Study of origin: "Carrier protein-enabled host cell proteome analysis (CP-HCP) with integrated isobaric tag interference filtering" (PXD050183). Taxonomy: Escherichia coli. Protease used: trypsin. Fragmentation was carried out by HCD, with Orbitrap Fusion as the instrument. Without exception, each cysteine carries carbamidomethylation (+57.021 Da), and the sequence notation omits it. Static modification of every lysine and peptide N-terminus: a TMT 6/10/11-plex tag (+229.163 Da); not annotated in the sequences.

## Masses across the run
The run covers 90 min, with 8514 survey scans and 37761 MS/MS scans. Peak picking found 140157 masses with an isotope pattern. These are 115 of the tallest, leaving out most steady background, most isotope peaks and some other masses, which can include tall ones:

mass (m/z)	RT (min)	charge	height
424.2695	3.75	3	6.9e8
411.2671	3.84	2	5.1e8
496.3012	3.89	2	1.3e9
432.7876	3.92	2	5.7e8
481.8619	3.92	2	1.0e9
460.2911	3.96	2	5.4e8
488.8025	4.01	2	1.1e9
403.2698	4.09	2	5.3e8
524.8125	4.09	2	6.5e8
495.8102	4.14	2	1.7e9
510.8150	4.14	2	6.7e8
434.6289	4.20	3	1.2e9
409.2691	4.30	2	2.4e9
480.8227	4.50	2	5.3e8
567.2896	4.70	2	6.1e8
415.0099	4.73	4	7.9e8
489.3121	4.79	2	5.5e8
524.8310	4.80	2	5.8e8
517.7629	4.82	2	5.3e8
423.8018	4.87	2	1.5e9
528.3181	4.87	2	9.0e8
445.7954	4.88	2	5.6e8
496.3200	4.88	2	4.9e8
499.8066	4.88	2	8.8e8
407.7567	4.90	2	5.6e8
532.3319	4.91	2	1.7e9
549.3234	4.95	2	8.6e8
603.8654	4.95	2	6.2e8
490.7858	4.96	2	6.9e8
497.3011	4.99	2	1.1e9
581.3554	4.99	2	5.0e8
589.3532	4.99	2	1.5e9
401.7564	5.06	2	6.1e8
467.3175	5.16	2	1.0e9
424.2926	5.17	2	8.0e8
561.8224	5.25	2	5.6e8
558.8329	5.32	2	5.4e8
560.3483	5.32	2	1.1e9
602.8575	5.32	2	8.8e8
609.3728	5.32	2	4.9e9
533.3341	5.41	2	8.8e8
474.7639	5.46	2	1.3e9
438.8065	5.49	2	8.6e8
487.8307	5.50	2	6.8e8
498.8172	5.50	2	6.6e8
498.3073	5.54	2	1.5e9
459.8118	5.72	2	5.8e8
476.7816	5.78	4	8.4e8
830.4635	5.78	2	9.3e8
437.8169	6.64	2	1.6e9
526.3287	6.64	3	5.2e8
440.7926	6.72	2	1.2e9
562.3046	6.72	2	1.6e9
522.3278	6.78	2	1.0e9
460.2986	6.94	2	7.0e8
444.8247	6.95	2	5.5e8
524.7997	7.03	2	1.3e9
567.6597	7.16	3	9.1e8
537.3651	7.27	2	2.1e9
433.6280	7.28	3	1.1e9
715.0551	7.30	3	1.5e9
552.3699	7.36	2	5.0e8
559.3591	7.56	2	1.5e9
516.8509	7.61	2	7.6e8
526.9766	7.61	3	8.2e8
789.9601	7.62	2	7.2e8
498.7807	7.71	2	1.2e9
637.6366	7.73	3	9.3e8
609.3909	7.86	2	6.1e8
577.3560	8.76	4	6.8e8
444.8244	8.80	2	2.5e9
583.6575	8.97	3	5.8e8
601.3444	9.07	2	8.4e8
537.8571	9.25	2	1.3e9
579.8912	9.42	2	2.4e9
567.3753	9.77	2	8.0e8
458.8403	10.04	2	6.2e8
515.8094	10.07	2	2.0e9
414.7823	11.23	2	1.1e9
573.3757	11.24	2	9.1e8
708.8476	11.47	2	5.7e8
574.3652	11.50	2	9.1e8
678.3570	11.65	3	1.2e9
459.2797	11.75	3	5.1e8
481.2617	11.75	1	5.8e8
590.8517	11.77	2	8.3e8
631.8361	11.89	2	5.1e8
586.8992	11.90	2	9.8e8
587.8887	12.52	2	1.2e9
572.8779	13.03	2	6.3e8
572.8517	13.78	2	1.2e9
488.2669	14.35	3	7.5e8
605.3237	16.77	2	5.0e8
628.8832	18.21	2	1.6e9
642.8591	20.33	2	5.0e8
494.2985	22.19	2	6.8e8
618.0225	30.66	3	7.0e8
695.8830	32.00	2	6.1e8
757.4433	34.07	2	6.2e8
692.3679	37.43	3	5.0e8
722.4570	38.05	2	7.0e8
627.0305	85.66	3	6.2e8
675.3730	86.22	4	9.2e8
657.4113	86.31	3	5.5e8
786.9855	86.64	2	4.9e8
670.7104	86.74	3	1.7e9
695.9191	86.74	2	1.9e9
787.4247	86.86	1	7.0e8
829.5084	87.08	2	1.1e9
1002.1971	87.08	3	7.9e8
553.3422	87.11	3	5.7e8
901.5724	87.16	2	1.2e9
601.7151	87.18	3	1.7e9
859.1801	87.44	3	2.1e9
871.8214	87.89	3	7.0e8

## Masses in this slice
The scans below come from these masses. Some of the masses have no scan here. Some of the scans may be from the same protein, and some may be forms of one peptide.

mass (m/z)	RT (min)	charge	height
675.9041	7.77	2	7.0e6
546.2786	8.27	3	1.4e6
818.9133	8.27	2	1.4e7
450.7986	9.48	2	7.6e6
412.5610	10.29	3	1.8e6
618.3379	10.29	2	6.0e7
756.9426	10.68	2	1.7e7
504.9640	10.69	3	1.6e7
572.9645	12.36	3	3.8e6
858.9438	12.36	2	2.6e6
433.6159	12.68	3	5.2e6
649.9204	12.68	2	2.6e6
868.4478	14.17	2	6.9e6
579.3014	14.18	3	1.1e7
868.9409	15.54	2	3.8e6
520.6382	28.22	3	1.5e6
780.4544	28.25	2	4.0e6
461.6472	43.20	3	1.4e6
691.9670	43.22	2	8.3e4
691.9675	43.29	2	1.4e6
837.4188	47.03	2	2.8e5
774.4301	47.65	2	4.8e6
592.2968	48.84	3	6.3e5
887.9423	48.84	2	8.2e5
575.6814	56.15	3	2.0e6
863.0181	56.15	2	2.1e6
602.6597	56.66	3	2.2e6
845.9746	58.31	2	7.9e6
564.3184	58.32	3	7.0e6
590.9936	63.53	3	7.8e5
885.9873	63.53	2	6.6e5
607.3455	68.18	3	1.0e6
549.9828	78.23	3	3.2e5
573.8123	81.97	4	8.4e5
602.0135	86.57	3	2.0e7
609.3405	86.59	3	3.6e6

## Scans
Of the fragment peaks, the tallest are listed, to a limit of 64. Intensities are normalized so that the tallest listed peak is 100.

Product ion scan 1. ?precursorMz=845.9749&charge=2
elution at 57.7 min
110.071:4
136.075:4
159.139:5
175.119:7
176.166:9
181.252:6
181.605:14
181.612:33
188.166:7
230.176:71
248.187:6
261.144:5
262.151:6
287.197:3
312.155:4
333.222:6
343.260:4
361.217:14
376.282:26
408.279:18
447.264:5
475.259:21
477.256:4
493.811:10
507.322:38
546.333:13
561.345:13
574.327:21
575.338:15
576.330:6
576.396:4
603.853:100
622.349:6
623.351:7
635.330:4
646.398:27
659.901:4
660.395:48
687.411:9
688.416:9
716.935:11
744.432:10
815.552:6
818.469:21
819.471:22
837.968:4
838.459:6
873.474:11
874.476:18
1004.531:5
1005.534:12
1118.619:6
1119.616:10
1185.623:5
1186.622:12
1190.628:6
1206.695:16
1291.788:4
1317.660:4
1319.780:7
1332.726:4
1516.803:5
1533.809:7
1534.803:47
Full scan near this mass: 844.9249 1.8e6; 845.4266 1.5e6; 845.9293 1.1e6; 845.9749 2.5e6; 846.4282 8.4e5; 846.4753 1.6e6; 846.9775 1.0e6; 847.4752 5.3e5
Peak labels: [(376.282, "y1 +K"), (507.322, "y2 +M"), (622.349, "y3 +D"), (818.469, "y5 +PV"), (1004.531, "y7 +GE"), (361.217, "b1 +M"), (475.259, "b2 +N"), (574.327, "b3 +V"), (687.411, "b4 +L"), (744.432, "b5 +G"), (873.474, "b6 +E"), (333.222, "a1"), (447.264, "a2"), (546.333, "a3"), (819.471, "y5 13C")]
Proposed sequence: MNVLGEPVDMK
How sure: very strong, 99%

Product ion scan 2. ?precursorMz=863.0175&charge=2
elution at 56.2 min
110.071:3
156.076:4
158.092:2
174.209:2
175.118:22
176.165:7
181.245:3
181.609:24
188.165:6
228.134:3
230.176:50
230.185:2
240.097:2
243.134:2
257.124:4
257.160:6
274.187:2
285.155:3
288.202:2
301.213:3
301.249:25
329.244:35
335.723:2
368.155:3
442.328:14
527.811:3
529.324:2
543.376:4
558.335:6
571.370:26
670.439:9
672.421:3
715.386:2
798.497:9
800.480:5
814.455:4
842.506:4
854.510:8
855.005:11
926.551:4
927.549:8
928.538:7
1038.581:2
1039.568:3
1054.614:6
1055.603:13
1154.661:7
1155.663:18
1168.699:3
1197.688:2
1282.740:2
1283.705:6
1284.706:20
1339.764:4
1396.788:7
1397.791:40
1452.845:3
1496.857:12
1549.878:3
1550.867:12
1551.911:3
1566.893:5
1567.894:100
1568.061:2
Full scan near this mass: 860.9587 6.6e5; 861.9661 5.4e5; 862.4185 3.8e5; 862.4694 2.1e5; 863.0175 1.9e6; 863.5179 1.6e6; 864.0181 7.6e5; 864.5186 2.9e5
Peak labels: [(175.118, "y1 +R"), (274.187, "y2 +V"), (558.335, "y6"), (927.549, "y9 +QQL"), (1055.603, "y10 +Q"), (1154.661, "y11 +V"), (1283.705, "y12 +E"), (1396.788, "y13 +L"), (329.244, "b1 +V"), (442.328, "b2 +L"), (571.370, "b3 +E"), (670.439, "b4 +V"), (798.497, "b5 +Q"), (926.551, "b6 +Q"), (1054.614, "b7 +Q"), (158.092, "y1-NH3"), (257.160, "y2-NH3"), (1038.581, "y10-NH3"), (301.249, "a1"), (543.376, "a3"), (854.510, "precursor-NH3 2+"), (228.134, "internal LGG"), (285.155, "internal LGGG"), (855.005, "precursor-NH3 2+ 13C")]
Proposed sequence: VLEVQQQLGGGIVR
How sure: very strong, 99%

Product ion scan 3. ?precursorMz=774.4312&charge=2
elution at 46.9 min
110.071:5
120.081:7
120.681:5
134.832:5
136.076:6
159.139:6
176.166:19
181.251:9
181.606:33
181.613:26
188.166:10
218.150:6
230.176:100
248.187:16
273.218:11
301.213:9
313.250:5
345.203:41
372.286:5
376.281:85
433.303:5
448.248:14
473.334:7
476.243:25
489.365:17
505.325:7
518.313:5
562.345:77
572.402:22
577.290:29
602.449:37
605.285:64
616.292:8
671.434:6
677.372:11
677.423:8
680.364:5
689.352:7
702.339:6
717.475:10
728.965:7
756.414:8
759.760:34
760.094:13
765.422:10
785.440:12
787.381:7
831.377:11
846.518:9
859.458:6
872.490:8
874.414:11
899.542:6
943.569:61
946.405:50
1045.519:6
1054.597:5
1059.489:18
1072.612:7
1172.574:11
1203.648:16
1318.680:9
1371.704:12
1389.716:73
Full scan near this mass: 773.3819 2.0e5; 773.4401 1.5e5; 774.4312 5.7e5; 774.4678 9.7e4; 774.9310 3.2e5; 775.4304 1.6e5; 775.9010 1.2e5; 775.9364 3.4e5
Peak labels: [(376.281, "y1 +K"), (489.365, "y2 +L"), (602.449, "y3 +L"), (717.475, "y4 +D"), (846.518, "y5 +E"), (943.569, "y6 +P"), (1072.612, "y7 +E"), (1203.648, "y8 +M"), (345.203, "b1 +D"), (476.243, "b2 +M"), (605.285, "b3 +E"), (702.339, "b4 +P"), (831.377, "b5 +E"), (946.405, "b6 +D"), (1059.489, "b7 +L"), (1172.574, "b8 +L"), (1054.597, "y7-H2O"), (448.248, "a2"), (577.290, "a3"), (765.422, "precursor-H2O 2+")]
Proposed sequence: DMEPEDLLK
How sure: very strong, 99%

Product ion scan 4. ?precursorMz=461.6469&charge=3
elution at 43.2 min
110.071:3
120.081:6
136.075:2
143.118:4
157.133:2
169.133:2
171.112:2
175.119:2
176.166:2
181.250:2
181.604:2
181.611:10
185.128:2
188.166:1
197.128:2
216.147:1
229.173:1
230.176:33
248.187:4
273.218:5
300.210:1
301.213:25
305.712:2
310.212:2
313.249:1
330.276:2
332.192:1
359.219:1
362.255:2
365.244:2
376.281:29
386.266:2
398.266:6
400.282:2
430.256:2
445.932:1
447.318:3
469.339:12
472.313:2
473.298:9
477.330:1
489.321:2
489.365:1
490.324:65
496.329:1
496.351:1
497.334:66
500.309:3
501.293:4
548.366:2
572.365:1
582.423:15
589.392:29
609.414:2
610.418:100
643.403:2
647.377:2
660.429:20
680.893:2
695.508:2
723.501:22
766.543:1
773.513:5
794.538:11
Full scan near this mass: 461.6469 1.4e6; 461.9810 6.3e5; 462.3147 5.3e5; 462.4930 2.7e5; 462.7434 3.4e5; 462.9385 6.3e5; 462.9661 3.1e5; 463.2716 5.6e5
Peak labels: [(376.281, "y1 +K"), (490.324, "y2 +N"), (589.392, "y3 +V"), (660.429, "y4 +A"), (773.513, "y5 +L"), (301.213, "b1 +A"), (398.266, "b2 +P"), (497.334, "b3 +V"), (610.418, "b4 +I"), (723.501, "b5 +L"), (794.538, "b6 +A"), (472.313, "y2-H2O"), (473.298, "y2-NH3"), (572.365, "y3-NH3"), (643.403, "y4-NH3"), (273.218, "a1"), (469.339, "a3"), (582.423, "a4"), (695.508, "a5"), (766.543, "a6"), (143.118, "internal AV-CO"), (157.133, "internal LA-CO"), (171.112, "internal AV"), (185.128, "internal LA")]
Proposed sequence: APVILAVNK
How sure: very strong, 99%

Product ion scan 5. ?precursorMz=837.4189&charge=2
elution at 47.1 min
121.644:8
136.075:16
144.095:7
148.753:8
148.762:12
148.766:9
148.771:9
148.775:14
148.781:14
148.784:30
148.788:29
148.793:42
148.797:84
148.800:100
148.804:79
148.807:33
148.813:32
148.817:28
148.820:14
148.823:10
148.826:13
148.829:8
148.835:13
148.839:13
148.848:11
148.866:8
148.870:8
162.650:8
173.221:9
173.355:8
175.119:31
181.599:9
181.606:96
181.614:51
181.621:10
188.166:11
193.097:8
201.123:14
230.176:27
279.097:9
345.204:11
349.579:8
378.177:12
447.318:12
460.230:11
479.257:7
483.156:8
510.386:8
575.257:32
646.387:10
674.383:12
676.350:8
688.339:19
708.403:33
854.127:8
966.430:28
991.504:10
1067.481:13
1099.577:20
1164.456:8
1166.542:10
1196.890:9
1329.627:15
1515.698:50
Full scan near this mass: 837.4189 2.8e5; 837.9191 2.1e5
Peak labels: [(175.119, "y1 +R"), (708.403, "y6"), (1099.577, "y9 +LYD"), (1329.627, "y11 +DD"), (460.230, "b2 +DD"), (575.257, "b3 +D"), (688.339, "b4 +L"), (966.430, "b6 +YD"), (1067.481, "b7 +T"), (1166.542, "b8 +V"), (378.177, "y3-NH3"), (136.075, "imm(Y)")]
Proposed sequence: DDDLYDTVIGYR
How sure: very strong, 99%

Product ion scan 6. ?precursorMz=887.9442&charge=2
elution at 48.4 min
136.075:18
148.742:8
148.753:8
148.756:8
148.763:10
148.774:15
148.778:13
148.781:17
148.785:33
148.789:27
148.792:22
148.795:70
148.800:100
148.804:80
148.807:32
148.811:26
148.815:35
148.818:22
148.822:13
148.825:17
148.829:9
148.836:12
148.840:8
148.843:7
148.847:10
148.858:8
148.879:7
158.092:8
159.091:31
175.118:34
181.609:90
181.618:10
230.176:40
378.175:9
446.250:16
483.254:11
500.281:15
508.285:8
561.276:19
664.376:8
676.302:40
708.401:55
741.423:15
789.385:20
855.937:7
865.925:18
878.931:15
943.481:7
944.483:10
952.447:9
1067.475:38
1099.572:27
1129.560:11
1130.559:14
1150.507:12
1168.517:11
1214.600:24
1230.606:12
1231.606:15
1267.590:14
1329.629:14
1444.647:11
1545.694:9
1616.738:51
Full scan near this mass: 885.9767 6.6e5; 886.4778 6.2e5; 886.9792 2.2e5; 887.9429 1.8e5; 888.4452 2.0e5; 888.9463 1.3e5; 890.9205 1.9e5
Relative to scan 5, this peptide measures about 101.05 Da heavier. Shared peaks include that scan's y1, y6, y9 and y11. Moved by the same mass: that scan's b2 to 561.276 (b3 here), b3 to 676.302 (b4 here), b4 to 789.385 (b5 here), b6 to 1067.475 (b7 here), b7 to 1168.517 (b8 here).
Peak labels: [(175.118, "y1 +R"), (508.285, "y4 +IGY"), (708.401, "y6 +TV"), (1099.572, "y9 +LYD"), (1214.600, "y10 +D"), (1329.629, "y11 +D"), (1444.647, "y12 +D"), (446.250, "b2 +TD"), (561.276, "b3 +D"), (676.302, "b4 +D"), (789.385, "b5 +L"), (952.447, "b6 +Y"), (1067.475, "b7 +D"), (1168.517, "b8 +T"), (1267.590, "b9 +V"), (158.092, "y1-NH3"), (378.175, "y3-NH3"), (1150.507, "b8-H2O"), (878.931, "precursor-H2O 2+"), (136.075, "imm(Y)")]
Proposed sequence: TDDDLYDTVIGYR
How sure: very strong, 99%

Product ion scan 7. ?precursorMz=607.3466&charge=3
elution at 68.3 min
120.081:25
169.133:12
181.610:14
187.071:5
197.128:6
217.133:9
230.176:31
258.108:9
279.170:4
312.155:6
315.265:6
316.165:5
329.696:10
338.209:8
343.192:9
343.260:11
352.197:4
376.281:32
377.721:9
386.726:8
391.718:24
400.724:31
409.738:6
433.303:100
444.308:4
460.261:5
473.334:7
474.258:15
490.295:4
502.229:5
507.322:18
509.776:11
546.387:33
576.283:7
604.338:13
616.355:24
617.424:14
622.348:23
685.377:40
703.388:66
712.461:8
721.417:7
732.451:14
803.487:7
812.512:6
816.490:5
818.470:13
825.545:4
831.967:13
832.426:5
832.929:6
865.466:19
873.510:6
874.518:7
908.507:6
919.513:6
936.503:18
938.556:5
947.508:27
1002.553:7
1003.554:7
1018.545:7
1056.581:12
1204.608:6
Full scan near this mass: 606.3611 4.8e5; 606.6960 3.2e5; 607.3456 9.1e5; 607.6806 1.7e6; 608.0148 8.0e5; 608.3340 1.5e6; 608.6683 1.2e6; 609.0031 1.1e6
Against scan 1, the neutral mass is about 129.08 Da heavier. Recurring here: that scan's y1, y2, y3 and y5. Moved by the same mass: scan 1's b1 to 490.295 (b2 here), b2 to 604.338 (b3 here), b4 to 816.490 (b5 here), b5 to 873.510 (b6 here), b6 to 1002.553 (b7 here).
Peak labels: [(376.281, "y1 +K"), (507.322, "y2 +M"), (622.348, "y3 +D"), (721.417, "y4 +V"), (818.470, "y5 +P"), (409.738, "y5 2+"), (947.508, "y6 +E"), (474.258, "y6 2+"), (343.260, "b1 +I"), (490.295, "b2 +M[Oxidation]"), (604.338, "b3 +N"), (816.490, "b5 +VL"), (873.510, "b6 +G"), (1002.553, "b7 +E"), (938.556, "b7-CH4SO"), (315.265, "a1"), (312.155, "internal PVD"), (1003.554, "b7 13C")]
Proposed sequence: IM[Oxidation]NVLGEPVDMK
How sure: very strong, 99%

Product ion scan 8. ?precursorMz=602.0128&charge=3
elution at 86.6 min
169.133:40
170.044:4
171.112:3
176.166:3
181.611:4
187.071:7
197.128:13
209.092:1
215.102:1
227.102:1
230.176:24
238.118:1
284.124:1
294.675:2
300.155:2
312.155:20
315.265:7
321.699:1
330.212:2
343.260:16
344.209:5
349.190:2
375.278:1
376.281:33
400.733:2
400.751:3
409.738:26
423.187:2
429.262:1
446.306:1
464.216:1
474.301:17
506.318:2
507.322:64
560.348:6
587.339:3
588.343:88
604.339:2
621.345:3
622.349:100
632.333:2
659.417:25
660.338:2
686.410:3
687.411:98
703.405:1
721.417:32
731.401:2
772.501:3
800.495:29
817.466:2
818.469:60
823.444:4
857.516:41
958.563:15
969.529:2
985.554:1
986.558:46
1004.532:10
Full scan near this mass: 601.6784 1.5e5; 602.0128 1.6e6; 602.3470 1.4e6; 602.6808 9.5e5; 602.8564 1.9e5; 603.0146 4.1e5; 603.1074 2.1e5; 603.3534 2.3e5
Relative to scan 7, the neutral mass is about 16.00 Da lighter. Recurring here: scan 7's b1, y1, y2, y3, y4, y5 and y5 2+. Shifted by that mass: scan 7's b2 to 474.301, b3 to 588.343, b5 to 800.495, b6 to 857.516, b7 to 986.558.
Peak labels: [(376.281, "y1 +K"), (507.322, "y2 +M"), (622.349, "y3 +D"), (721.417, "y4 +V"), (818.469, "y5 +P"), (409.738, "y5 2+"), (1004.532, "y7 +GE"), (731.401, "y11 2+"), (343.260, "b1 +I"), (474.301, "b2 +M"), (588.343, "b3 +N"), (687.411, "b4 +V"), (800.495, "b5 +L"), (857.516, "b6 +G"), (986.558, "b7 +E"), (604.339, "y3-H2O"), (703.405, "y4-H2O"), (400.733, "y5-H2O 2+"), (969.529, "b7-NH3"), (315.265, "a1"), (446.306, "a2"), (560.348, "a3"), (659.417, "a4"), (772.501, "a5"), (958.563, "a7"), (169.133, "internal PV-CO"), (171.112, "internal LG"), (187.071, "internal GE"), (197.128, "internal PV"), (209.092, "internal EP-H2O"), (215.102, "internal VD"), (227.102, "internal EP"), (284.124, "internal GEP"), (300.155, "internal LGE"), (312.155, "internal PVD")]
Proposed sequence: IMNVLGEPVDMK
How sure: very strong, 99%

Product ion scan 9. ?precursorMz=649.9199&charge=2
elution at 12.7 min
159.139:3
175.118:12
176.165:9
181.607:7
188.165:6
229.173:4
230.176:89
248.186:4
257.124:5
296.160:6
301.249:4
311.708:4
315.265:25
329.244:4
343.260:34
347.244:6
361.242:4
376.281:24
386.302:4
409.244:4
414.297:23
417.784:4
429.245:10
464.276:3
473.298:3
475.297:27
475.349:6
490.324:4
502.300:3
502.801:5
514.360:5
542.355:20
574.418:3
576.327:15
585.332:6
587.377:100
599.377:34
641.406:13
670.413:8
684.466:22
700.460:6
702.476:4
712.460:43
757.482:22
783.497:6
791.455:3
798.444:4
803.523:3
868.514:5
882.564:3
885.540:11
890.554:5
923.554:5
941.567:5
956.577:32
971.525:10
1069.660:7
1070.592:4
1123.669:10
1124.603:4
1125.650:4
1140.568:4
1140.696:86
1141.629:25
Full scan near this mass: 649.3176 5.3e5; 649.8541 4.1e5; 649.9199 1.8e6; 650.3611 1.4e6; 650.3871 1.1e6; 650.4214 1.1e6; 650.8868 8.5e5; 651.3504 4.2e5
Peak labels: [(376.281, "y1 +K"), (490.324, "y2 +N"), (587.377, "y3 +P"), (700.460, "y4 +L"), (757.482, "y5 +G"), (885.540, "y6 +Q"), (956.577, "y7 +A"), (343.260, "b1 +I"), (414.297, "b2 +A"), (542.355, "b3 +Q"), (599.377, "b4 +G"), (712.460, "b5 +L"), (923.554, "b7 +PN"), (473.298, "y2-NH3"), (868.514, "y6-NH3"), (315.265, "a1"), (386.302, "a2"), (514.360, "a3"), (684.466, "a5"), (641.406, "precursor-NH3 2+")]
Proposed sequence: IAQGLPNK
How sure: very strong, 99%

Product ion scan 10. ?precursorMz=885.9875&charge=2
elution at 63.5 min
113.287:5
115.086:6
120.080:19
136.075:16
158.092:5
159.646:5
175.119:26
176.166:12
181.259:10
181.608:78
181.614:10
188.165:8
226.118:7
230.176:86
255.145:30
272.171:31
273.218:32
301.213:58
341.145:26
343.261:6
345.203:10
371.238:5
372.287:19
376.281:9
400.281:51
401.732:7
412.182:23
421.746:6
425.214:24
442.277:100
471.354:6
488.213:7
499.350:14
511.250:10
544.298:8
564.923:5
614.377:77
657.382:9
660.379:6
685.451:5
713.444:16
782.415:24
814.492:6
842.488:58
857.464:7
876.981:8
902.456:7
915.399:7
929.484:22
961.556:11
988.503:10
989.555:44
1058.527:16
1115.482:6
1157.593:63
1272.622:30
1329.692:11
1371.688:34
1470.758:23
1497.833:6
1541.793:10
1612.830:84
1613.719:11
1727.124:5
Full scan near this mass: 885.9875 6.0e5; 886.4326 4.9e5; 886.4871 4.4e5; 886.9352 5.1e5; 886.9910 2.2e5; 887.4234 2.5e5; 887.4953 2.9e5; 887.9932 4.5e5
Peak labels: [(175.119, "y1 +R"), (272.171, "y2 +P"), (371.238, "y3 +V"), (442.277, "y4 +A"), (782.415, "y7 +PQD"), (929.484, "y8 +F"), (1058.527, "y9 +E"), (1157.593, "y10 +V"), (1272.622, "y11 +D"), (1371.688, "y12 +V"), (1470.758, "y13 +V"), (400.281, "b2 +AV"), (499.350, "b3 +V"), (614.377, "b4 +D"), (713.444, "b5 +V"), (842.488, "b6 +E"), (989.555, "b7 +F"), (1329.692, "b10 +PQD"), (158.092, "y1-NH3"), (255.145, "y2-NH3"), (372.287, "a2"), (471.354, "a3"), (814.492, "a6"), (961.556, "a7"), (876.981, "precursor-H2O 2+"), (226.118, "internal PQ"), (341.145, "internal PQD"), (412.182, "internal PQDA"), (488.213, "internal FPQD"), (511.250, "internal PQDAV"), (120.080, "imm(F)")]
Proposed sequence: AVVDVEFPQDAVPR
How sure: very strong, 99%

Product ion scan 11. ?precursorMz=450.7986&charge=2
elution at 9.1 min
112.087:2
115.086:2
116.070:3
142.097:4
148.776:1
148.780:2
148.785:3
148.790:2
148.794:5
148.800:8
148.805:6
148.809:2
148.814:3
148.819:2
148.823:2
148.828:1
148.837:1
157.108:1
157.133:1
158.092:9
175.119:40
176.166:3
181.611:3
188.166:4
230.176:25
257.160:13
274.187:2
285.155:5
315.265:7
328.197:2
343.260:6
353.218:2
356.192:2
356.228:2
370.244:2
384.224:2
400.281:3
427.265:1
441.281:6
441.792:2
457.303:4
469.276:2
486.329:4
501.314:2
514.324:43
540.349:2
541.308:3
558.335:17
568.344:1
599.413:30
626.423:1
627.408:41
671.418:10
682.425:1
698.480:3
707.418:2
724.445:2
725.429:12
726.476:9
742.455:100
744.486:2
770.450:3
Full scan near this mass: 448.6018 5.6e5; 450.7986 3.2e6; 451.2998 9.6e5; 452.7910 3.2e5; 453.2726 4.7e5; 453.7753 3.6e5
Compared with scan 2, the neutral mass is about 824.44 Da lighter. Recurring here: that scan's y1, y2 and y6.
Peak labels: [(175.119, "y1 +R"), (274.187, "y2 +V"), (501.314, "y5 +GGI"), (558.335, "y6 +G"), (343.260, "b1 +L"), (400.281, "b2 +G"), (457.303, "b3 +G"), (514.324, "b4 +G"), (627.408, "b5 +I"), (726.476, "b6 +V"), (157.108, "y1-H2O"), (158.092, "y1-NH3"), (257.160, "y2-NH3"), (370.244, "y3-NH3"), (427.265, "y4-NH3"), (541.308, "y6-NH3"), (315.265, "a1"), (486.329, "a4"), (599.413, "a5"), (698.480, "a6"), (441.792, "precursor-H2O 2+"), (285.155, "internal GGGI"), (112.087, "imm(R-NH3)")]
Proposed sequence: LGGGIVR
How sure: very strong, 98%

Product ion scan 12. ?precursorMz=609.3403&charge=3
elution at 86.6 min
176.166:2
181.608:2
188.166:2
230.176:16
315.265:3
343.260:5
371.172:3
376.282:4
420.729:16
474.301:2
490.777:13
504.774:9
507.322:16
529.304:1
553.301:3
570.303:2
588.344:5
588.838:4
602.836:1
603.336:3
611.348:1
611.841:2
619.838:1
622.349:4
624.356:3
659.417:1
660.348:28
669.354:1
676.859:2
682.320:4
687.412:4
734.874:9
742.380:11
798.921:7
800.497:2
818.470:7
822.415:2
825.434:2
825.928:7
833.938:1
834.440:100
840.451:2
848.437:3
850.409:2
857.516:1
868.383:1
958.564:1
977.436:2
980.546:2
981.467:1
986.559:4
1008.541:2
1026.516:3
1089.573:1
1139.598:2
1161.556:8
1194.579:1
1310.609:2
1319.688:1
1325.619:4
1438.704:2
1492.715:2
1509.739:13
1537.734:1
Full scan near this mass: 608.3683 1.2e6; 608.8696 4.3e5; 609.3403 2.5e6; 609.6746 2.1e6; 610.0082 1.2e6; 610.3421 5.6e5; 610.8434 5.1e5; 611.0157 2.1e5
Relative to scan 8, this peptide measures about 21.98 Da heavier. Shared peaks include scan 8's b3, b4, b5, b6, y1, y2, y3 and y5. Shifted by that mass, divided by the ion's charge: that scan's b7 to 1008.541, y7 to 1026.516, y11 2+ to 742.380.
Peak labels: [(376.282, "y1 +K"), (507.322, "y2 +M"), (622.349, "y3 +D"), (818.470, "y5 +PV"), (1026.516, "y7 +GE[Cation:Na]"), (1139.598, "y8 +L"), (570.303, "y8 2+"), (619.838, "y9 2+ +V"), (676.859, "y10 2+ +N"), (742.380, "y11 2+ +M"), (343.260, "b1 +I"), (474.301, "b2 +M"), (588.344, "b3 +N"), (687.412, "b4 +V"), (800.497, "b5 +L"), (857.516, "b6 +G"), (1008.541, "b7 +E[Cation:Na]"), (1319.688, "b10 +PVD"), (315.265, "a1"), (659.417, "a4"), (980.546, "a7"), (603.336, "precursor-H2O 3+")]
Proposed sequence: IMNVLGEPVDMK plus a sodium ion in place of a proton (+21.982 Da), site not determined
How sure: strong, 90%

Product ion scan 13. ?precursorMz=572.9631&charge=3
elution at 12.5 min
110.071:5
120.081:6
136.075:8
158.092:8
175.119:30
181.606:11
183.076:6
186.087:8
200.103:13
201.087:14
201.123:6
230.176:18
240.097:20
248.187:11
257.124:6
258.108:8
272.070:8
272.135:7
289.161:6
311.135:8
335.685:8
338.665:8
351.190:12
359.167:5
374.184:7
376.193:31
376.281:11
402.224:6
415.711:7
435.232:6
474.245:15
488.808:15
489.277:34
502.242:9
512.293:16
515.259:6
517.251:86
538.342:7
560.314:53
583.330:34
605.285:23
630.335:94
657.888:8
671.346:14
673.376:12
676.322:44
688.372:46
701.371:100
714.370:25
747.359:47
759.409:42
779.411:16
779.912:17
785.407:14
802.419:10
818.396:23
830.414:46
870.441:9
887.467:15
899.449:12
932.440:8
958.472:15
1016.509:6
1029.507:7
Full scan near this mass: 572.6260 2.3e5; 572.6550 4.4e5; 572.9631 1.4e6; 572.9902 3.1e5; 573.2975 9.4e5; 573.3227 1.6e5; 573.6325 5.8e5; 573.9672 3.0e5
Peak labels: [(175.119, "y1 +R"), (289.161, "y2 +N"), (376.193, "y3 +S"), (489.277, "y4 +L"), (560.314, "y5 +A"), (688.372, "y6 +Q"), (759.409, "y7 +A"), (887.467, "y8 +Q"), (1016.509, "y9 +E"), (630.335, "b4"), (701.371, "b5 +A"), (830.414, "b6 +E"), (958.472, "b7 +Q"), (1029.507, "b8 +A"), (158.092, "y1-NH3"), (272.135, "y2-NH3"), (359.167, "y3-NH3"), (671.346, "y6-NH3"), (335.685, "y6-H2O 2+"), (870.441, "y8-NH3"), (435.232, "y8-H2O 2+"), (802.419, "a6"), (183.076, "internal AE-H2O"), (200.103, "internal QA"), (201.087, "internal AE"), (201.123, "internal LS"), (240.097, "internal EQ-H2O"), (258.108, "internal EQ")]
Proposed sequence: GDDLAEQAQALSNR
How sure: very strong, 99%

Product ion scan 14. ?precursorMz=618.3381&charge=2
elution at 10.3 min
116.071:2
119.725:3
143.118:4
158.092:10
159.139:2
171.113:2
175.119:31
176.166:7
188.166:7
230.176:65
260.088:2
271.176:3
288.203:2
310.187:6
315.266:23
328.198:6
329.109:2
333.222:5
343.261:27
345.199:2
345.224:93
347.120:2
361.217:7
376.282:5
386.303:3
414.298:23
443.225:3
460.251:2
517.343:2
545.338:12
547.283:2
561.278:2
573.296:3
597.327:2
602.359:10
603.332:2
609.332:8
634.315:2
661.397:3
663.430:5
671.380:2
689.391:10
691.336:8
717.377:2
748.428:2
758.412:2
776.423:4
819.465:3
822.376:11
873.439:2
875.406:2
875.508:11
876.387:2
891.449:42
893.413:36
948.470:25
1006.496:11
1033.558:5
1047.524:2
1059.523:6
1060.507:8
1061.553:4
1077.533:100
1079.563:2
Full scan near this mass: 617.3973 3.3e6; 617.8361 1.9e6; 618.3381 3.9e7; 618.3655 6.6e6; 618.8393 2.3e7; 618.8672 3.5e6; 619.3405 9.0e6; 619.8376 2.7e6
Peak labels: [(175.119, "y1 +R"), (288.203, "y2 +L"), (345.224, "y3 +G"), (460.251, "y4 +D"), (547.283, "y5 +S"), (634.315, "y6 +S"), (691.336, "y7 +G"), (822.376, "y8 +M"), (893.413, "y9 +A"), (343.261, "b1 +I"), (414.298, "b2 +A"), (545.338, "b3 +M"), (602.359, "b4 +G"), (689.391, "b5 +S"), (776.423, "b6 +S"), (891.449, "b7 +D"), (948.470, "b8 +G"), (1061.553, "b9 +L"), (158.092, "y1-NH3"), (271.176, "y2-NH3"), (328.198, "y3-NH3"), (443.225, "y4-NH3"), (875.406, "y9-H2O"), (876.387, "y9-NH3"), (671.380, "b5-H2O"), (758.412, "b6-H2O"), (873.439, "b7-H2O"), (315.266, "a1"), (386.303, "a2"), (517.343, "a3"), (748.428, "a6"), (1033.558, "a9"), (609.332, "precursor-H2O 2+"), (143.118, "internal GL-CO"), (171.113, "internal GL"), (260.088, "internal SDG"), (347.120, "internal GSSD")]
Proposed sequence: IAMGSSDGLR
How sure: very strong, 99%

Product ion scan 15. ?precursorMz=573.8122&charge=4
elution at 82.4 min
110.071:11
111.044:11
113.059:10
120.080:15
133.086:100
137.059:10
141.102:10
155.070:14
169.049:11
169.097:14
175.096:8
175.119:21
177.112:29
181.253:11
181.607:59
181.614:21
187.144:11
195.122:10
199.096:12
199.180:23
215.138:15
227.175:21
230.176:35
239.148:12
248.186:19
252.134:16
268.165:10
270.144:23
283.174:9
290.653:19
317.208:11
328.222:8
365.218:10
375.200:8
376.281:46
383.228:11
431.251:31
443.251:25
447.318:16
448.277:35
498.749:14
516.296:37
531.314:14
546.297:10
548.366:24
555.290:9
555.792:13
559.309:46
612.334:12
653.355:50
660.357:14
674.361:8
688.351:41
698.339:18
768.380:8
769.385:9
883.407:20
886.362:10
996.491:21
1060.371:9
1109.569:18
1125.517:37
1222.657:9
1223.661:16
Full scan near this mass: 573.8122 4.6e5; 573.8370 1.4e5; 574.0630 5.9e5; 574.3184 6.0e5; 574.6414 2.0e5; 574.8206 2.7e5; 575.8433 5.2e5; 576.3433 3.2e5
Peak labels: [(175.119, "y1 +R"), (516.296, "y4 +PML"), (653.355, "y5 +H"), (768.380, "y6 +D"), (883.407, "y7 +D"), (996.491, "y8 +I"), (498.749, "y8 2+"), (1109.569, "y9 +L"), (555.290, "y9 2+"), (1222.657, "y10 +L"), (688.351, "b4"), (252.134, "internal PAT-H2O"), (270.144, "internal PAT"), (328.222, "internal TIL"), (383.228, "internal PATI"), (110.071, "imm(H)")]
Proposed sequence: SNQEPATILLIDDHPMLR
How sure: very strong, 99%

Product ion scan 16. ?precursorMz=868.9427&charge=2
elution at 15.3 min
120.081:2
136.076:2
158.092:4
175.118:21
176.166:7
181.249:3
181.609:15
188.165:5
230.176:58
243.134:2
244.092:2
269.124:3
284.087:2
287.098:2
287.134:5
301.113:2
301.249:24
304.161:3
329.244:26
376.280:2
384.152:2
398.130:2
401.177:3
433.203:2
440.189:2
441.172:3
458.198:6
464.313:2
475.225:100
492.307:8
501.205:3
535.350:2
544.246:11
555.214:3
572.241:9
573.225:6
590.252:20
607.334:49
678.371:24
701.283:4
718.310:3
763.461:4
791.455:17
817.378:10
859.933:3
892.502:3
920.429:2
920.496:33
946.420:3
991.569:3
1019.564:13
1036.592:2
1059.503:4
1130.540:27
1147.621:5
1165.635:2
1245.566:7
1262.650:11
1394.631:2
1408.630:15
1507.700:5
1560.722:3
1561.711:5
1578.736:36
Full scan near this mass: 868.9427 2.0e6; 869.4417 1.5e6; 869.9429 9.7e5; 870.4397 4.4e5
Peak labels: [(175.118, "y1 +R"), (304.161, "y2 +E"), (475.225, "y4 +GN"), (590.252, "y5 +N[Deamidated]"), (718.310, "y6 +Q"), (817.378, "y7 +V"), (946.420, "y8 +E"), (1059.503, "y9 +L"), (1130.540, "y10 +A"), (1245.566, "y11 +D"), (1408.630, "y12 +Y"), (492.307, "b2 +VY"), (607.334, "b3 +D"), (678.371, "b4 +A"), (791.455, "b5 +L"), (920.496, "b6 +E"), (1019.564, "b7 +V"), (1147.621, "b8 +Q"), (1262.650, "b9 +N[Deamidated]"), (158.092, "y1-NH3"), (287.134, "y2-NH3"), (401.177, "y3-NH3"), (458.198, "y4-NH3"), (572.241, "y5-H2O"), (573.225, "y5-NH3"), (701.283, "y6-NH3"), (464.313, "a2"), (892.502, "a6"), (991.569, "a7"), (859.933, "precursor-H2O 2+"), (243.134, "internal LE"), (244.092, "internal QN[Deamidated]"), (287.098, "internal N[Deamidated]GN"), (301.113, "internal QN[Deamidated]G"), (136.076, "imm(Y)")]
Proposed sequence: VYDALEVQN[Deamidated]GNER
How sure: very strong, 99%

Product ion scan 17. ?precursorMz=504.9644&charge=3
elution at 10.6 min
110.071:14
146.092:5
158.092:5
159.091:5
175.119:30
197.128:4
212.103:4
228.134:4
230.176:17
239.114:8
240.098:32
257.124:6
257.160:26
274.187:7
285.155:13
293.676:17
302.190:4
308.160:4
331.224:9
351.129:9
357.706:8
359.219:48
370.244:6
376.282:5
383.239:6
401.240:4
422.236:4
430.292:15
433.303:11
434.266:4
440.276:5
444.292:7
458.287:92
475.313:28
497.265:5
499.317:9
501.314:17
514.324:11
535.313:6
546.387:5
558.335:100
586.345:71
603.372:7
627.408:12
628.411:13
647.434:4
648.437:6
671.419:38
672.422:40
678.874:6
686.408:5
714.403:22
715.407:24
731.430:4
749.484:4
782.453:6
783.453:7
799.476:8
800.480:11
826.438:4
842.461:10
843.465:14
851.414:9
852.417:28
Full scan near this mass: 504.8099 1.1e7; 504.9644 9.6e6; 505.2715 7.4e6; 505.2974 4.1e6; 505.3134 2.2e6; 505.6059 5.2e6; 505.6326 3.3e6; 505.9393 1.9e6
Against scan 2, this peptide measures about 212.15 Da lighter. Recurring here: that scan's y1, y2 and y6. Moved by the same mass: scan 2's b5 to 586.345 (b3 here), b6 to 714.403 (b4 here), b7 to 842.461 (b5 here).
Peak labels: [(175.119, "y1 +R"), (274.187, "y2 +V"), (444.292, "y4 +GI"), (501.314, "y5 +G"), (558.335, "y6 +G"), (671.419, "y7 +L"), (799.476, "y8 +Q"), (586.345, "b3 +EVQ"), (714.403, "b4 +Q"), (842.461, "b5 +Q"), (158.092, "y1-NH3"), (257.160, "y2-NH3"), (370.244, "y3-NH3"), (782.453, "y8-NH3"), (228.134, "internal VQ"), (257.124, "internal QQ"), (285.155, "internal LGGG")]
Proposed sequence: EVQQQLGGGIVR
How sure: very strong, 99%

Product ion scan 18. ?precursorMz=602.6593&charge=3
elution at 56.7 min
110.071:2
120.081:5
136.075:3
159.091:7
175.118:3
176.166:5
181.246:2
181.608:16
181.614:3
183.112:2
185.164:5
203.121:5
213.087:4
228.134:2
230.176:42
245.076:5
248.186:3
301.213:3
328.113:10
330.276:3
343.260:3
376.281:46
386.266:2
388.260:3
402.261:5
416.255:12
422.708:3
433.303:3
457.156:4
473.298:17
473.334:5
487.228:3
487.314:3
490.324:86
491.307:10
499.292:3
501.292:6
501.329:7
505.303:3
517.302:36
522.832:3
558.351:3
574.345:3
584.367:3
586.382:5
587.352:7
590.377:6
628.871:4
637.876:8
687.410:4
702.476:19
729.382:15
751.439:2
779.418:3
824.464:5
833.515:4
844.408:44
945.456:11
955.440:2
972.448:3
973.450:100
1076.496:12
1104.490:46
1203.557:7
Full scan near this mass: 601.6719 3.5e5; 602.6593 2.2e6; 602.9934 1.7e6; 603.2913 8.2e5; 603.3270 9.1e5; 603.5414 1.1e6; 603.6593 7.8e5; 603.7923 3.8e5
Peak labels: [(376.281, "y1 +K"), (490.324, "y2 +N"), (702.476, "y4 +VL"), (833.515, "y5 +M"), (416.255, "b1 +W"), (517.302, "b2 +T"), (729.382, "b4 +PD"), (844.408, "b5 +D"), (973.450, "b6 +E"), (1104.490, "b7 +M"), (1203.557, "b8 +V"), (473.298, "y2-NH3"), (586.382, "y3-NH3"), (499.292, "b2-H2O"), (955.440, "b6-H2O"), (388.260, "a1"), (945.456, "a6"), (1076.496, "a7"), (213.087, "internal PD"), (228.134, "internal LN"), (245.076, "internal DE"), (328.113, "internal PDD"), (159.091, "imm(W)")]
Proposed sequence: WTPDDEMVLNK
How sure: very strong, 99%

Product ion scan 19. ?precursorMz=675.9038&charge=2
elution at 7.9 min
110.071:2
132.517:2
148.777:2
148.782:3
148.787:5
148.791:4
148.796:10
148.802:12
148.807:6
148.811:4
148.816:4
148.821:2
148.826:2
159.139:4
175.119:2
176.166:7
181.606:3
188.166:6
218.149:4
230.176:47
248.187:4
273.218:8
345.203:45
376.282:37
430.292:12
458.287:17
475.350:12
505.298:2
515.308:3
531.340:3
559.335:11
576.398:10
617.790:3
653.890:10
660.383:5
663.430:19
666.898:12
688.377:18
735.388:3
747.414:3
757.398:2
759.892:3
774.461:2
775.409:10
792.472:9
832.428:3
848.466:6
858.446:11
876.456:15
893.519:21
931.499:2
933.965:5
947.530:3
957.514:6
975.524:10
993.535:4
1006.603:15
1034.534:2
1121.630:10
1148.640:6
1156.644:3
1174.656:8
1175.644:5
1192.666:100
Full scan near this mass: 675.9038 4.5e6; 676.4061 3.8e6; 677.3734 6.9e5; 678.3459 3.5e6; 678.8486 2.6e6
Peak labels: [(376.282, "y1 +K"), (475.350, "y2 +V"), (576.398, "y3 +T"), (663.430, "y4 +S"), (792.472, "y5 +E"), (893.519, "y6 +T"), (1006.603, "y7 +I"), (345.203, "b1 +D"), (458.287, "b2 +I"), (559.335, "b3 +T"), (688.377, "b4 +E"), (775.409, "b5 +S"), (876.456, "b6 +T"), (975.524, "b7 +V"), (774.461, "y5-H2O"), (757.398, "b5-H2O"), (858.446, "b6-H2O"), (957.514, "b7-H2O"), (430.292, "a2"), (531.340, "a3"), (660.383, "a4"), (747.414, "a5"), (848.466, "a6"), (947.530, "a7"), (666.898, "precursor-H2O 2+")]
Proposed sequence: DITESTVK
How sure: very strong, 99%

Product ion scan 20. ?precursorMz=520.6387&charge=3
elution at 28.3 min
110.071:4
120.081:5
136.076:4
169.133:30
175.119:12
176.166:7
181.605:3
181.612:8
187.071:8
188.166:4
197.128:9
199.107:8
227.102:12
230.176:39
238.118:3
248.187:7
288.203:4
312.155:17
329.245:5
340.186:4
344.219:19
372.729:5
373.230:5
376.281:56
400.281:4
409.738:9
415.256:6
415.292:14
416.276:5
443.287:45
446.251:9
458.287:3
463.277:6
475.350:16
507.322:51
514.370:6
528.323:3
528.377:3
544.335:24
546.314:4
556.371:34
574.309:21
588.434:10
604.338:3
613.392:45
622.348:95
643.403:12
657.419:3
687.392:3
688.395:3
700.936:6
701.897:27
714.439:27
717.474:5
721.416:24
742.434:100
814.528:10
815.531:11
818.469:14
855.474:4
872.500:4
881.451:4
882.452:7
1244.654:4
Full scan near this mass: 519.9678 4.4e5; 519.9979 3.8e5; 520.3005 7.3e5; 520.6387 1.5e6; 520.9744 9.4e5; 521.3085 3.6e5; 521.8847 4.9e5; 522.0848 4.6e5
Compared with scan 1, the neutral mass is about 131.04 Da lighter. Shared peaks include that scan's y1, y2, y3 and y5. Moved by the same mass: scan 1's b2 to 344.219 (b1 here), b3 to 443.287 (b2 here), b4 to 556.371 (b3 here), b5 to 613.392 (b4 here), b6 to 742.434 (b5 here).
Peak labels: [(376.281, "y1 +K"), (507.322, "y2 +M"), (622.348, "y3 +D"), (721.416, "y4 +V"), (818.469, "y5 +P"), (409.738, "y5 2+"), (344.219, "b1 +N"), (443.287, "b2 +V"), (556.371, "b3 +L"), (613.392, "b4 +G"), (742.434, "b5 +E"), (604.338, "y3-H2O"), (415.292, "a2"), (528.377, "a3"), (714.439, "a5"), (169.133, "internal PV-CO"), (187.071, "internal GE"), (197.128, "internal PV"), (199.107, "internal EP-CO"), (227.102, "internal EP")]
Proposed sequence: NVLGEPVDMK
How sure: very strong, 99%

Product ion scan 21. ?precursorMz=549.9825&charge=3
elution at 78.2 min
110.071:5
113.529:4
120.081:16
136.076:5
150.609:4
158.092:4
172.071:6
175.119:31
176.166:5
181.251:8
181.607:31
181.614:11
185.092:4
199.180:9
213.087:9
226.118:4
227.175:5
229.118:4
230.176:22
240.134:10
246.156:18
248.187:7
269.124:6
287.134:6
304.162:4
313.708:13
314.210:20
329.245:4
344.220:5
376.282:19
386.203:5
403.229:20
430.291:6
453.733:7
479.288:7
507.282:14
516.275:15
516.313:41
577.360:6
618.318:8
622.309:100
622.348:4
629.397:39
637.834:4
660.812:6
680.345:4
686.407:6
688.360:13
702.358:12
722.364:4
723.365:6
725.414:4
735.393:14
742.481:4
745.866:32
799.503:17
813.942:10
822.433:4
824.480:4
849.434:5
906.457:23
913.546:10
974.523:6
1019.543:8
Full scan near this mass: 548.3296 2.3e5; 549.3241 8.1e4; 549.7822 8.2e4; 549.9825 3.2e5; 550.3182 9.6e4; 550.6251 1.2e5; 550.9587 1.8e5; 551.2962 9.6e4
Peak labels: [(175.119, "y1 +R"), (304.162, "y2 +E"), (403.229, "y3 +V"), (516.313, "y4 +L"), (629.397, "y5 +I"), (742.481, "y6 +L"), (799.503, "y7 +G"), (913.546, "y8 +N"), (344.220, "b2 +GG"), (507.282, "b3 +Y"), (622.309, "b4 +D"), (735.393, "b5 +I"), (849.434, "b6 +N"), (906.457, "b7 +G"), (1019.543, "b8 +L"), (158.092, "y1-NH3"), (287.134, "y2-NH3"), (386.203, "y3-NH3"), (479.288, "a3"), (172.071, "internal NG"), (199.180, "internal LI-CO"), (227.175, "internal LI"), (229.118, "internal DI"), (136.076, "imm(Y)")]
Proposed sequence: GGYDINGLILVER
How sure: very strong, 99%

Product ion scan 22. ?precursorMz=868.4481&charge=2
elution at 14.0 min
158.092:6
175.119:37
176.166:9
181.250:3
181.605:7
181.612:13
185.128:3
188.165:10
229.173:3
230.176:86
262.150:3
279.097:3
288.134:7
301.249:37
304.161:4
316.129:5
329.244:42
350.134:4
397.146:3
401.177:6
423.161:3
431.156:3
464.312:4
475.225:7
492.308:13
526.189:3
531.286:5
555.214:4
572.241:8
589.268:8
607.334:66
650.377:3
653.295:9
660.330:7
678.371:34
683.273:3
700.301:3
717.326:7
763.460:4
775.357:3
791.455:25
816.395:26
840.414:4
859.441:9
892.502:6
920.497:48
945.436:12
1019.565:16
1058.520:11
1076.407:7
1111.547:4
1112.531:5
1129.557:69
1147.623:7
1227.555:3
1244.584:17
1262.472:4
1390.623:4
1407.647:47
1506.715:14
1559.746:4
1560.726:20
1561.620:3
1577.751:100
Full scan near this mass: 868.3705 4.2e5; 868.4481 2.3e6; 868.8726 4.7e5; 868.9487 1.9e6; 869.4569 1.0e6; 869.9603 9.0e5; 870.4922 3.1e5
Compared with scan 16, this peptide measures about 0.99 Da lighter. Shared peaks include that scan's b4, b5, b6, b7, b8, y1, y2 and y4. Shifted by that mass: that scan's y5 to 589.268, y6 to 717.326, y7 to 816.395, y8 to 945.436, y9 to 1058.520.
Peak labels: [(175.119, "y1 +R"), (304.161, "y2 +E"), (475.225, "y4 +GN"), (589.268, "y5 +N"), (717.326, "y6 +Q"), (816.395, "y7 +V"), (945.436, "y8 +E"), (1058.520, "y9 +L"), (1129.557, "y10 +A"), (1244.584, "y11 +D"), (1407.647, "y12 +Y"), (678.371, "b4"), (791.455, "b5 +L"), (920.497, "b6 +E"), (1019.565, "b7 +V"), (1147.623, "b8 +Q"), (158.092, "y1-NH3"), (401.177, "y3-NH3"), (572.241, "y5-NH3"), (700.301, "y6-NH3"), (1111.547, "y10-H2O"), (1112.531, "y10-NH3"), (1227.555, "y11-NH3"), (1390.623, "y12-NH3"), (892.502, "a6"), (859.441, "precursor-H2O 2+"), (185.128, "internal AL"), (279.097, "internal YD"), (350.134, "internal YDA")]
Proposed sequence: VYDALEVQNGNER
How sure: very strong, 99%

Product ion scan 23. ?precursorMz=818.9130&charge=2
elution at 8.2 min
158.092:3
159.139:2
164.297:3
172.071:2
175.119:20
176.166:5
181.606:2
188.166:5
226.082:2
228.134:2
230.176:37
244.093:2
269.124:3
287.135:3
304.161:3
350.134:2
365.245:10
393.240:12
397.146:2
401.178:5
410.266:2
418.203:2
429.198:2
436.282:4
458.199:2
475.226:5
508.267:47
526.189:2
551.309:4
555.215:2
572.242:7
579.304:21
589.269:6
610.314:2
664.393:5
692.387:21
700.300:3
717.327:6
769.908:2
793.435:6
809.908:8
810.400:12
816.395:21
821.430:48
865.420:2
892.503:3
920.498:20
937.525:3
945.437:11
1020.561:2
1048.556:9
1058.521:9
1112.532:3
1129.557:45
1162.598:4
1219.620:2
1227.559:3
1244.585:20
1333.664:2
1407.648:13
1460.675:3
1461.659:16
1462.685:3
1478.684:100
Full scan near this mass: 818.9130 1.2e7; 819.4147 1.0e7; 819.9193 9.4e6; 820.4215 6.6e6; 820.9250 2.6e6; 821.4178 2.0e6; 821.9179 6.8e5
Relative to scan 22, this peptide measures about 99.07 Da lighter. The peaks in common include that scan's y4, y5, y6, y7, y8, y9, y10 and y11. Moved by the same mass: that scan's b4 to 579.304 (b3 here), b5 to 692.387 (b4 here), b6 to 821.430 (b5 here), b7 to 920.498 (b6 here), b8 to 1048.556 (b7 here).
Peak labels: [(175.119, "y1 +R"), (304.161, "y2 +E"), (418.203, "y3 +N"), (475.226, "y4 +G"), (589.269, "y5 +N"), (717.327, "y6 +Q"), (816.395, "y7 +V"), (945.437, "y8 +E"), (1058.521, "y9 +L"), (1129.557, "y10 +A"), (1244.585, "y11 +D"), (393.240, "b1 +Y"), (508.267, "b2 +D"), (579.304, "b3 +A"), (692.387, "b4 +L"), (821.430, "b5 +E"), (920.498, "b6 +V"), (1048.556, "b7 +Q"), (1162.598, "b8 +N"), (1219.620, "b9 +G"), (1333.664, "b10 +N"), (1462.685, "b11 +E"), (158.092, "y1-NH3"), (287.135, "y2-NH3"), (401.178, "y3-NH3"), (458.199, "y4-NH3"), (572.242, "y5-NH3"), (700.300, "y6-NH3"), (1112.532, "y10-NH3"), (1227.559, "y11-NH3"), (365.245, "a1"), (551.309, "a3"), (892.503, "a6"), (1020.561, "a7"), (809.908, "precursor-H2O 2+"), (810.400, "precursor-NH3 2+"), (172.071, "internal NG"), (226.082, "internal NE-H2O"), (228.134, "internal VQ"), (244.093, "internal NE"), (429.198, "internal DALE")]
Proposed sequence: YDALEVQNGNER
How sure: very strong, 99%

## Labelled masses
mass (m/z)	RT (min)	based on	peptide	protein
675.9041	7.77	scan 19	DITESTVK	narL
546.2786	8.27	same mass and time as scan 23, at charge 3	YDALEVQNGNER	atpD
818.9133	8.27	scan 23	YDALEVQNGNER	atpD
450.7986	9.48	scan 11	LGGGIVR	atpD
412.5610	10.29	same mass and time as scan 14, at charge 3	IAMGSSDGLR	atpD
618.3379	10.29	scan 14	IAMGSSDGLR	atpD
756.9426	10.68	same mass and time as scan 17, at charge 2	EVQQQLGGGIVR	atpD
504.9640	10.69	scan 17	EVQQQLGGGIVR	atpD
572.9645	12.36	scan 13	GDDLAEQAQALSNR	frsA
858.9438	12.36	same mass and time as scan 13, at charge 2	GDDLAEQAQALSNR	frsA
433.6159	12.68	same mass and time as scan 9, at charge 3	IAQGLPNK	narL
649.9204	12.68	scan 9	IAQGLPNK	narL
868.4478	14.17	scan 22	VYDALEVQNGNER	atpD
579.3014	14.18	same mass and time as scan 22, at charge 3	VYDALEVQNGNER	atpD
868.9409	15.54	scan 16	VYDALEVQN[Deamidated]GNER	atpD
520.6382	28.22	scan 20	NVLGEPVDMK	atpD
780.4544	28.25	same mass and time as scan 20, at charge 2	NVLGEPVDMK	atpD
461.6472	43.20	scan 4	APVILAVNK	era
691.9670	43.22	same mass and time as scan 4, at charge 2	APVILAVNK	era
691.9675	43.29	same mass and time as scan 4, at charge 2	APVILAVNK	era
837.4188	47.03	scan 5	DDDLYDTVIGYR	frsA
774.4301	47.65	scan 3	DMEPEDLLK	narL
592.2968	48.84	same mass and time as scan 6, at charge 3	TDDDLYDTVIGYR	frsA
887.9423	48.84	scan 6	TDDDLYDTVIGYR	frsA
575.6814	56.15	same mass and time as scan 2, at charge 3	VLEVQQQLGGGIVR	atpD
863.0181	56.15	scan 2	VLEVQQQLGGGIVR	atpD
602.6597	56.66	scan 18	WTPDDEMVLNK	era
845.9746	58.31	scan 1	MNVLGEPVDMK	atpD
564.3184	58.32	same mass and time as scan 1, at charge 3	MNVLGEPVDMK	atpD
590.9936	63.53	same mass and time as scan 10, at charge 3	AVVDVEFPQDAVPR	atpD
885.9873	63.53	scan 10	AVVDVEFPQDAVPR	atpD
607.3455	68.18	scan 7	IM[Oxidation]NVLGEPVDMK	atpD
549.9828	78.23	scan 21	GGYDINGLILVER	era
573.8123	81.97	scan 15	SNQEPATILLIDDHPMLR	narL
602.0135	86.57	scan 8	IMNVLGEPVDMK	atpD
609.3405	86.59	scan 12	IMNVLGEPVDMK with a sodium ion in place of a proton (+21.982 Da); the site is not settled	atpD

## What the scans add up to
- Scans 1, 2, 7, 8, 10, 11, 12, 14, 16, 17, 20, 22 and 23: 10 peptides of ATP synthase subunit beta (atpD, P0ABB6). These scans cover residues 12-38, 40-53, 55-64 and 88-99 of its 460 residues.
- Scans 3, 9, 15 and 19: 4 peptides of Nitrate/nitrite response regulator protein NarL (narL, P0AF30). These scans cover residues 2-19, 110-118, 167-174 and 181-188 of its 216 residues.
- Scans 4, 18 and 21: 3 peptides of GTPase Era (era, P58070). These scans cover residues 101-111, 117-125 and 227-239 of its 301 residues.
- Scans 5, 6 and 13: 3 peptides of Esterase FrsA (frsA, P04335). These scans cover residues 81-93 and 142-155 of its 414 residues.